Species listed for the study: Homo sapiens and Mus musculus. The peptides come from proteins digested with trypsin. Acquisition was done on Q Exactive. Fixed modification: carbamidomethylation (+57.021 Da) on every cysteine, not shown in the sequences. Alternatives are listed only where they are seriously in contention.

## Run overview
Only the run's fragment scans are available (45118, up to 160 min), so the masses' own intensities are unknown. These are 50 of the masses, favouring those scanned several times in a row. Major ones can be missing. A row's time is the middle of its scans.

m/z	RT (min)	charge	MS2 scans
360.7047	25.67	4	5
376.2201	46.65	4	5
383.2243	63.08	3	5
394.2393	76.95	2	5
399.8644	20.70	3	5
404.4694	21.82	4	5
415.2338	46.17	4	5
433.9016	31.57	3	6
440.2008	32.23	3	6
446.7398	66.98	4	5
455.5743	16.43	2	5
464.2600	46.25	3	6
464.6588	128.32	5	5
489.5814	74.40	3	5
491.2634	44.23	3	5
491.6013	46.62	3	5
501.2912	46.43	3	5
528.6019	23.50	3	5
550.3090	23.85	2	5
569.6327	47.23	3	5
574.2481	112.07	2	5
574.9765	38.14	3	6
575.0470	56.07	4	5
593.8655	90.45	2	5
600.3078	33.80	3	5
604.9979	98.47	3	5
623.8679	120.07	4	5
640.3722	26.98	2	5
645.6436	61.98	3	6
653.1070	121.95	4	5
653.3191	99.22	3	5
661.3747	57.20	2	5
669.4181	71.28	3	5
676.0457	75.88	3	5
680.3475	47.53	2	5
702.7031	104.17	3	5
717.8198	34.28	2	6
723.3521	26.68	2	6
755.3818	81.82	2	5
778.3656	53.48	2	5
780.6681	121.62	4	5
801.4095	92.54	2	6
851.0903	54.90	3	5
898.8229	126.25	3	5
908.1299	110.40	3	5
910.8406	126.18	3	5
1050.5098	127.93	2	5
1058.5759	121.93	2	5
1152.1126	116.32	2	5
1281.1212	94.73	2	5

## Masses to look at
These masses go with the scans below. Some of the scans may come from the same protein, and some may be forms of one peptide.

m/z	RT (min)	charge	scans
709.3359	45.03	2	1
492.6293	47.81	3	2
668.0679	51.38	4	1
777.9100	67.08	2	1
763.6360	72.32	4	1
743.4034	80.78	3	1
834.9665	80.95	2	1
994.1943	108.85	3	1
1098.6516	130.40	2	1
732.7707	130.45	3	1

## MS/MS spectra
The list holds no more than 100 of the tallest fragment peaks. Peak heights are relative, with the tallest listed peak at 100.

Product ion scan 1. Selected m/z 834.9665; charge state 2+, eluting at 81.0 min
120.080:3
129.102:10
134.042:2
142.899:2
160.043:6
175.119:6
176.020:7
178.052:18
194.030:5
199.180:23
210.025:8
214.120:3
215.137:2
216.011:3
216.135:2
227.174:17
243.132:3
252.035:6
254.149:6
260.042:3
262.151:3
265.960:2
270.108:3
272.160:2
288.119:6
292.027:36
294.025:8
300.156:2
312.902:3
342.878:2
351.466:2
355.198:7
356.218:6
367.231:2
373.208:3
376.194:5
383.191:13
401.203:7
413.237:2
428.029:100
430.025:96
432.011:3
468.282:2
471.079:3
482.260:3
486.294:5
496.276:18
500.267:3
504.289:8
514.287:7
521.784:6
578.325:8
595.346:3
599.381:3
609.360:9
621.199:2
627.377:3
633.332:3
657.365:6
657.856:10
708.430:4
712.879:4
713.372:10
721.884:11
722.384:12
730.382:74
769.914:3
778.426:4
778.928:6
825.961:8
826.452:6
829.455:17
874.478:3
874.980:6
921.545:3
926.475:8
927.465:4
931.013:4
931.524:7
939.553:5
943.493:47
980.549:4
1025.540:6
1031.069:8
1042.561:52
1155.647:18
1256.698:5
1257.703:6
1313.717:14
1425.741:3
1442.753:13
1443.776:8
Assignments: y1 at 175.119, y2 at 262.151, y3 at 376.194, y4 at 504.289, y5 at 633.332, y6 at 730.382, y7 at 829.455, y8 at 943.493, y9 at 1042.561, y9^2 at 521.784, y10 at 1155.647, y10^2 at 578.325, y11 at 1256.698, y12 at 1313.717, y12^2 at 657.365, y13 at 1442.753, y13^2 at 721.884, y14^2 at 778.426, b2 at 227.174, b3 at 356.218, b4 at 413.237, b5 at 514.287, b6 at 627.377, b9 at 939.553, y8-NH3 at 926.475, y9-NH3 at 1025.540, y13-NH3 at 1425.741, y13-H2O^2 at 712.879, y14-NH3^2 at 769.914, b5-H2O at 496.276, b6-H2O at 609.360, b7-H2O at 708.430, b9-H2O at 921.545, a2 at 199.180, a5 at 486.294, parent-H2O^2 at 825.961, parent-NH3^2 at 826.452, int(VN) at 214.120, int(TI) at 215.137, int(LE) at 243.132, int(GTI-H2O) at 254.149, int(EGT-H2O) at 270.108, int(GTI) at 272.160, int(EGT) at 288.119, int(LEG) at 300.156, int(PEK) at 355.198, int(LEGT) at 401.203, y13^2 M+1 at 722.384, y14^2 M+1 at 778.928, y11 M+1 at 1257.703
Possible identities:
* LLEGTIVNVPEKNSR (confident, 99%)
Source protein: ATP-dependent clpX-like chaperone, mitochondrial (CLPX, O76031)

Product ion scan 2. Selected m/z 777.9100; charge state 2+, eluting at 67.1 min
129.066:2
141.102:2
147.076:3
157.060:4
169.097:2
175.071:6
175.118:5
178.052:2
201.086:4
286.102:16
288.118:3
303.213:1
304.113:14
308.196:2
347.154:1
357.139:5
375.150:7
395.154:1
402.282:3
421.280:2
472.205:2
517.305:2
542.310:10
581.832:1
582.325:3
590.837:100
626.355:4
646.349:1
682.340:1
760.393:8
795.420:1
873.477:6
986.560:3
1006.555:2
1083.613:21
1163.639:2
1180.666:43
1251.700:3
Assignments: y1 at 175.118, y3 at 472.205, y5 at 682.340, b6 at 760.393, b7 at 873.477, b8 at 986.560, b9 at 1083.613, b9^2 at 542.310
Possible identities:
* IIM(+15.99)KEEIIPCHR (probable, 90%)
Source protein: Kelch repeat and BTB domain-containing protein 3 (Kbtbd3, Q8BHI4, Mus musculus)

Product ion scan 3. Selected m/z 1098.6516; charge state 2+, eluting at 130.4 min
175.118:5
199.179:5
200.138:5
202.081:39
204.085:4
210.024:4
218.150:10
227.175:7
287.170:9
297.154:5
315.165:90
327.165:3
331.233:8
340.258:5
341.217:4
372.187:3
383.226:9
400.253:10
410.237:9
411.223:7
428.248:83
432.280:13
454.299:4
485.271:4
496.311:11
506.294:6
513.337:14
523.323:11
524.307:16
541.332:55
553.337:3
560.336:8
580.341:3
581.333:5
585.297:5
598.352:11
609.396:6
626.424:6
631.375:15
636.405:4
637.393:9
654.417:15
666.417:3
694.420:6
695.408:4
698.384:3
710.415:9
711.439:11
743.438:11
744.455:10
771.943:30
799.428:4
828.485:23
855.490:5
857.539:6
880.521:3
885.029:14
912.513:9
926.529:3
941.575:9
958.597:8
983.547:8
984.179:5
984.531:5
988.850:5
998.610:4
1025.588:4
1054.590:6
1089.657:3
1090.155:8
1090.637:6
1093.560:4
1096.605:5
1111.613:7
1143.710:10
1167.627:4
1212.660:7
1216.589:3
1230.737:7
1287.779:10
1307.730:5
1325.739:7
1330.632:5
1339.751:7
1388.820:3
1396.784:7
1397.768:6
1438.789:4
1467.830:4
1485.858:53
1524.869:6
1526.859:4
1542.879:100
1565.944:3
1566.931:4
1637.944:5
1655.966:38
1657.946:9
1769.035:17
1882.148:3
Assignments: y2 at 218.150, y3 at 331.233, y4 at 432.280, y5 at 560.336, y6 at 631.375, y7 at 744.455, y8 at 857.539, y9 at 958.597, y11 at 1143.710, y12 at 1230.737, y14 at 1388.820, y15 at 1485.858, y15^2 at 743.438, y16 at 1542.879, y16^2 at 771.943, y17 at 1655.966, y17^2 at 828.485, y18 at 1769.035, y18^2 at 885.029, y19 at 1882.148, y19^2 at 941.575, b2 at 202.081, b3 at 315.165, b4 at 428.248, b5 at 541.332, b6 at 654.417, b7 at 711.439, b14 at 1339.751, b21^2 at 1025.588, y2-H2O at 200.138, y15-H2O at 1467.830, y16-H2O at 1524.869, y17-H2O at 1637.944, b3-H2O at 297.154, b4-H2O at 410.237, b4-NH3 at 411.223, b5-H2O at 523.323, b5-NH3 at 524.307, b6-H2O at 636.405, b6-NH3 at 637.393, b7-NH3 at 694.420, a3 at 287.170, a4 at 400.253, a5 at 513.337, a6 at 626.424, parent-H2O^2 at 1089.657, int(IL-CO) at 199.179, int(IL) at 227.175, int(ILL) at 340.258, int(NIL) at 341.217, int(NILL) at 454.299, parent-H2O^2 M+1 at 1090.155
Possible identities:
* SNILLLGPTGSGKTLLAQTLAK (confident, 99%)
Source protein: ATP-dependent clpX-like chaperone, mitochondrial (CLPX, O76031)

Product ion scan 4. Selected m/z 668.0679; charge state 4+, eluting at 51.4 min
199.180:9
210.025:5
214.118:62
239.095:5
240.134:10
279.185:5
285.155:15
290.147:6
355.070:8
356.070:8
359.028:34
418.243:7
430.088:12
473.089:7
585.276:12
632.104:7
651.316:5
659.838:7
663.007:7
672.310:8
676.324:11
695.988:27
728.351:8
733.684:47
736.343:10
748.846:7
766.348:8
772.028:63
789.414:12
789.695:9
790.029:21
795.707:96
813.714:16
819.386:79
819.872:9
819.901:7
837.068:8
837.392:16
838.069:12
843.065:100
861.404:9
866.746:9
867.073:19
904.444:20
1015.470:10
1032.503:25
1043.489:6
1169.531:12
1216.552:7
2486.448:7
Assignments: y2 at 290.147, y3 at 418.243, y5 at 676.324, y6 at 789.414, y7 at 904.444, y8 at 1032.503, y9^2 at 585.276, y12^2 at 736.343, y17^3 at 672.310, y18^2 at 1043.489, y18^3 at 695.988, y19^3 at 733.684, y20^3 at 772.028, y21^3 at 795.707, y23^3 at 843.065, y24^3 at 866.746, b3 at 214.118, b4 at 285.155, b17^2 at 819.386, y8-NH3 at 1015.470, y24^3 M+1 at 867.073
Possible identities:
* AAAAADLANRSGESNTHQDIEEKDR (confident, 99%)
Source protein: ATP-dependent clpX-like chaperone, mitochondrial (CLPX, O76031)

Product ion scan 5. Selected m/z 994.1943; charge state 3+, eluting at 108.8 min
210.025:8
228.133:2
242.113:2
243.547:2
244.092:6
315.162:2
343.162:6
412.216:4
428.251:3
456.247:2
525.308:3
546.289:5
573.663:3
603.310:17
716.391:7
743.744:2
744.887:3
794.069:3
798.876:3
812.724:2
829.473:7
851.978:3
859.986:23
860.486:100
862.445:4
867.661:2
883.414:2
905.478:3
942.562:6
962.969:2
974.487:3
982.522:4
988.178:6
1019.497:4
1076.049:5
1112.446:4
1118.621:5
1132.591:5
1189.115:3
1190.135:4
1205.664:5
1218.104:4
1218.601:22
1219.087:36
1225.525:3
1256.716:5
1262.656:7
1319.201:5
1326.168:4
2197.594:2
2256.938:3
Assignments: y6 at 546.289, y7 at 603.310, y8 at 716.391, y9 at 829.473, y10 at 942.562, y13 at 1256.716, y24^2 at 1262.656, y25^2 at 1319.201, b3 at 244.092, b4 at 343.162, b5 at 456.247, b11 at 1112.446, b12 at 1225.525, b16^2 at 862.445, b18^2 at 962.969, b19^2 at 1019.497, b20^2 at 1076.049, b21^2 at 1132.591, b22^2 at 1189.115, a5 at 428.251, parent-NH3^3 at 988.178
Possible identities:
* GGEVLDSSHDDIKLEKSNILLLGPTGSGK isolated at M+1 (probable, 90%)
Source protein: ATP-dependent clpX-like chaperone, mitochondrial (CLPX, O76031)

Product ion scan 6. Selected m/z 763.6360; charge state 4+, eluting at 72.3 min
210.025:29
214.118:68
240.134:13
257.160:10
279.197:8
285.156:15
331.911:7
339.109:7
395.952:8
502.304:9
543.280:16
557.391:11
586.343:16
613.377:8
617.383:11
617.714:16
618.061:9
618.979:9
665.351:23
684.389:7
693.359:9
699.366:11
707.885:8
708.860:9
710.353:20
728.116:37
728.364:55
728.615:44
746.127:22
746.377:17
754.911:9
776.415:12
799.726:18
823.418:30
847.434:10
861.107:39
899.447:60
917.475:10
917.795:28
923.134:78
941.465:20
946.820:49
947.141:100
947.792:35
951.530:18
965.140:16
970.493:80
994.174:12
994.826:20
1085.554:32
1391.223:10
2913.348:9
Compared with scan 4, the neutral mass is about 382.27 Da heavier. The peaks in common include that scan's b3 and b4. Shifted by that mass, divided by the ion's charge: that scan's y9^2 to 776.415 (y12^2 here), y17^3 to 799.726 (y20^3 here), y18^3 to 823.418 (y21^3 here), y19^3 to 861.107 (y22^3 here), y20^3 to 899.447 (y23^3 here).
Assignments: y4 at 557.391, y4^2 at 279.197, y9^2 at 586.343, y11^2 at 707.885, y12^2 at 776.415, y20^3 at 799.726, y21^3 at 823.418, y22^3 at 861.107, y23^3 at 899.447, y24^3 at 923.134, y25^3 at 946.820, y25^4 at 710.353, y26^3 at 970.493, y26^4 at 728.116, y27^3 at 994.174, b3 at 214.118, b4 at 285.156, y11-NH3^2 at 699.366, a4 at 257.160, y26^4 M+1 at 728.364, y26^4 M+2 at 728.615
Possible identities:
* AAAAADLANRSGESNTHQDIEEKDRLLR (probable, 90%)
Source protein: ATP-dependent clpX-like chaperone, mitochondrial (CLPX, O76031)

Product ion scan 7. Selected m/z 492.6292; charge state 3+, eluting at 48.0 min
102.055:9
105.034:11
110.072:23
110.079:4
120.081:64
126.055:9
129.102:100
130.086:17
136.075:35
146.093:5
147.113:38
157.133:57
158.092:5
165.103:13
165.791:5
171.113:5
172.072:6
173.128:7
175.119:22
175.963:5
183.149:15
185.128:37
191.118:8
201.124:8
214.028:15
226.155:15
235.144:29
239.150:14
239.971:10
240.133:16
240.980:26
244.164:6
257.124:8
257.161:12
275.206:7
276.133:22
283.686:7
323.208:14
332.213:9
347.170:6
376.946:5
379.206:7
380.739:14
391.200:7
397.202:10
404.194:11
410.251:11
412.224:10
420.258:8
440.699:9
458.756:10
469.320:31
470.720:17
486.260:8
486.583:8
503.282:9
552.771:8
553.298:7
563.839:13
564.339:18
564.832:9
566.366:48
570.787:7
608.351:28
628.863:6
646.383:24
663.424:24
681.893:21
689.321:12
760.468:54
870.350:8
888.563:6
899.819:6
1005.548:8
Assignments: y1 at 147.113, y2 at 275.206, y4 at 469.320, y5 at 566.366, y5^2 at 283.686, y6 at 663.424, y6^2 at 332.213, y7 at 760.468, y7^2 at 380.739, y8 at 888.563, y11^2 at 646.383, y12^2 at 681.893, b2 at 185.128, y1-H2O at 129.102, y1-NH3 at 130.086, y10-NH3^2 at 564.339, a2 at 157.133, int(KPP) at 323.208, int(AFQ) at 347.170, int(FQQ) at 404.194, int(KPPP) at 420.258, Imm-F at 120.081
Possible identities:
* LAFQQKPPPPPKK (confident, 99%)
Source protein: ATP-dependent clpX-like chaperone, mitochondrial (CLPX, O76031)

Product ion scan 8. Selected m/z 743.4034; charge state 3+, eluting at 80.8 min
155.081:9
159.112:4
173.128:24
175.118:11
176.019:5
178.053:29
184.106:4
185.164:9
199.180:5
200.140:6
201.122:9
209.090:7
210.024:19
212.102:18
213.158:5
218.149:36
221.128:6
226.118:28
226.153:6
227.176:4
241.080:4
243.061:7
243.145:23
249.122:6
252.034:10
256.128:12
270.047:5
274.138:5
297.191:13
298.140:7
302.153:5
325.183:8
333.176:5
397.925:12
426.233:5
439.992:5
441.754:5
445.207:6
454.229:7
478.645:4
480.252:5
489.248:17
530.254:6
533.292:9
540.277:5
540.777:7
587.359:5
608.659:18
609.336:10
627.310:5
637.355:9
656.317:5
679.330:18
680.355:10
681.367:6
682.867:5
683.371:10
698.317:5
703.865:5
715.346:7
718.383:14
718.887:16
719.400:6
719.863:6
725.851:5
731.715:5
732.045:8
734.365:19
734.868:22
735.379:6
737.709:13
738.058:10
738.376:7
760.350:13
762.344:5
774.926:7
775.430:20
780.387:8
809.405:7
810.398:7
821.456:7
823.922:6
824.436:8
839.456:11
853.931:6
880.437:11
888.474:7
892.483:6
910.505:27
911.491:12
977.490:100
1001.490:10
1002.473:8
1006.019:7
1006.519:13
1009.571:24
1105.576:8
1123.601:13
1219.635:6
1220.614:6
Assignments: y2 at 218.149, y3 at 333.176, y5 at 533.292, y6 at 680.355, y7 at 809.405, y8 at 880.437, y9 at 977.490, y9^2 at 489.248, y10 at 1105.576, y11 at 1219.635, b2 at 155.081, b3 at 212.102, b4 at 325.183, b5 at 454.229, b7 at 683.371, b9 at 839.456, b10 at 910.505, b11 at 1009.571, b12 at 1123.601, b16^2 at 774.926, b20^2 at 1006.019, y2-H2O at 200.140, y2-NH3 at 201.122, y9-H2O^2 at 480.252, b9-H2O at 821.456, b10-H2O at 892.483, a3 at 184.106, a4 at 297.191, a5 at 426.233, int(PAE) at 298.140, int(PAEF) at 445.207, b20^2 M+1 at 1006.519
Possible identities:
* GPGLEKTGVAVNKPAEFTVDAK (confident, 99%)
Source protein: Filamin-A (FLNA, P21333)

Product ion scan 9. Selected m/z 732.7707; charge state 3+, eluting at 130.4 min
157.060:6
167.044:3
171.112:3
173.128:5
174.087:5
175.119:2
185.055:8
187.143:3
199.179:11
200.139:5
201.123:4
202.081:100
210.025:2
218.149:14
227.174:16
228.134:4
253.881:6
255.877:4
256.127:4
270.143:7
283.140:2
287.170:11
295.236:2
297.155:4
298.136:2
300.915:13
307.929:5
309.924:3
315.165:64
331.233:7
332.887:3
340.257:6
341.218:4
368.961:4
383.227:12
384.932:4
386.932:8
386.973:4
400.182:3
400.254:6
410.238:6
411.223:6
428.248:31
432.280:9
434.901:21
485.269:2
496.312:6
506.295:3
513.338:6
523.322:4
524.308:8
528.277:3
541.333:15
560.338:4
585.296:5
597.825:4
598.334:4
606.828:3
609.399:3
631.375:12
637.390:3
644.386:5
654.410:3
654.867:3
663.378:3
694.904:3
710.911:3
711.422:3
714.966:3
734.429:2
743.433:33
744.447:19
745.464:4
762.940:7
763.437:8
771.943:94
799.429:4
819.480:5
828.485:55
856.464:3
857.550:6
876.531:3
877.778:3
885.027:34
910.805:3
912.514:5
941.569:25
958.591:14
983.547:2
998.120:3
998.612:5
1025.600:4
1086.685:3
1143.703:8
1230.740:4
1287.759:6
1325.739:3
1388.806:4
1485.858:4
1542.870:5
The same neutral mass as scan 3, in a different charge state and at about the same time. Shared peaks include scan 3's y14, y15, y15^2, y16, y16^2, y17^2, y18^2 and y19^2.
Assignments: y2 at 218.149, y3 at 331.233, y4 at 432.280, y5 at 560.338, y6 at 631.375, y8 at 857.550, y9 at 958.591, y10 at 1086.685, y11 at 1143.703, y12 at 1230.740, y13 at 1287.759, y13^2 at 644.386, y14 at 1388.806, y14^2 at 694.904, y15 at 1485.858, y15^2 at 743.433, y16 at 1542.870, y16^2 at 771.943, y17^2 at 828.485, y18^2 at 885.027, y19^2 at 941.569, y20^2 at 998.120, b2 at 202.081, b3 at 315.165, b4 at 428.248, b5 at 541.333, b6 at 654.410, b21^2 at 1025.600, y2-H2O at 200.139, y2-NH3 at 201.123, y15-H2O^2 at 734.429, y16-H2O^2 at 762.940, y16-NH3^2 at 763.437, y17-H2O^2 at 819.480, b2-NH3 at 185.055, b3-H2O at 297.155, b3-NH3 at 298.136, b4-H2O at 410.238, b4-NH3 at 411.223, b5-H2O at 523.322, b5-NH3 at 524.308, b6-NH3 at 637.390, a2 at 174.087, a3 at 287.170, a4 at 400.254, a5 at 513.338, int(LG) at 171.112, int(IL-CO) at 199.179, int(IL) at 227.174, int(NI) at 228.134, int(GPT) at 256.127, int(ILL) at 340.257, int(NIL) at 341.218, int(PTGSG) at 400.182, int(PTGSGK) at 528.277
Possible identities:
* SNILLLGPTGSGKTLLAQTLAK (confident, 99%)
Source protein: ATP-dependent clpX-like chaperone, mitochondrial (CLPX, O76031)

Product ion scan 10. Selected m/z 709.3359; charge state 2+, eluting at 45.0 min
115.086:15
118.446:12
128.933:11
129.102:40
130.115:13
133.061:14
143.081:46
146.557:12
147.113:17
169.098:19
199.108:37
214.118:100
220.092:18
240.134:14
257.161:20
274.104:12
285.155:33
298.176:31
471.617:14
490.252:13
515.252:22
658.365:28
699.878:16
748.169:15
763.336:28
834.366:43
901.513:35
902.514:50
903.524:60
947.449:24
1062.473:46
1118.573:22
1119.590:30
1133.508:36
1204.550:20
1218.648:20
Assignments: y1 at 133.061, y2 at 220.092, y7 at 763.336, y8 at 834.366, y9 at 947.449, y10 at 1062.473, y11 at 1133.508, y12 at 1204.550, b2 at 143.081, b3 at 214.118, b4 at 285.155, a2 at 115.086, a4 at 257.161, int(SGE) at 274.104
Possible identities:
* AAAAADLANRSGESN (confident, 99%)
Source protein: ATP-dependent clpX-like chaperone, mitochondrial (CLPX, O76031)

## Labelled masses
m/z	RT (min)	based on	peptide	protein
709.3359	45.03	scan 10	AAAAADLANRSGESN	CLPX
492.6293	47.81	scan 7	LAFQQKPPPPPKK	CLPX
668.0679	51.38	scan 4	AAAAADLANRSGESNTHQDIEEKDR	CLPX
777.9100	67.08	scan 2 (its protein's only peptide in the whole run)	IIM(+15.99)KEEIIPCHR	Kbtbd3 (rests on one peptide)
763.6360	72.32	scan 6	AAAAADLANRSGESNTHQDIEEKDRLLR	CLPX
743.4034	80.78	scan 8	GPGLEKTGVAVNKPAEFTVDAK	FLNA
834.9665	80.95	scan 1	LLEGTIVNVPEKNSR	CLPX
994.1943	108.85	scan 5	GGEVLDSSHDDIKLEKSNILLLGPTGSGK isolated at M+1	CLPX
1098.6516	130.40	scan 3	SNILLLGPTGSGKTLLAQTLAK	CLPX
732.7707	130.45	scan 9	SNILLLGPTGSGKTLLAQTLAK	CLPX

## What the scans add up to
- Scans 1, 3, 4, 5, 6, 7, 9 and 10: 7 peptides of ATP-dependent clpX-like chaperone, mitochondrial (CLPX, O76031). These scans cover residues 159-171, 271-308, 387-401 and 453-480 of its 633 residues.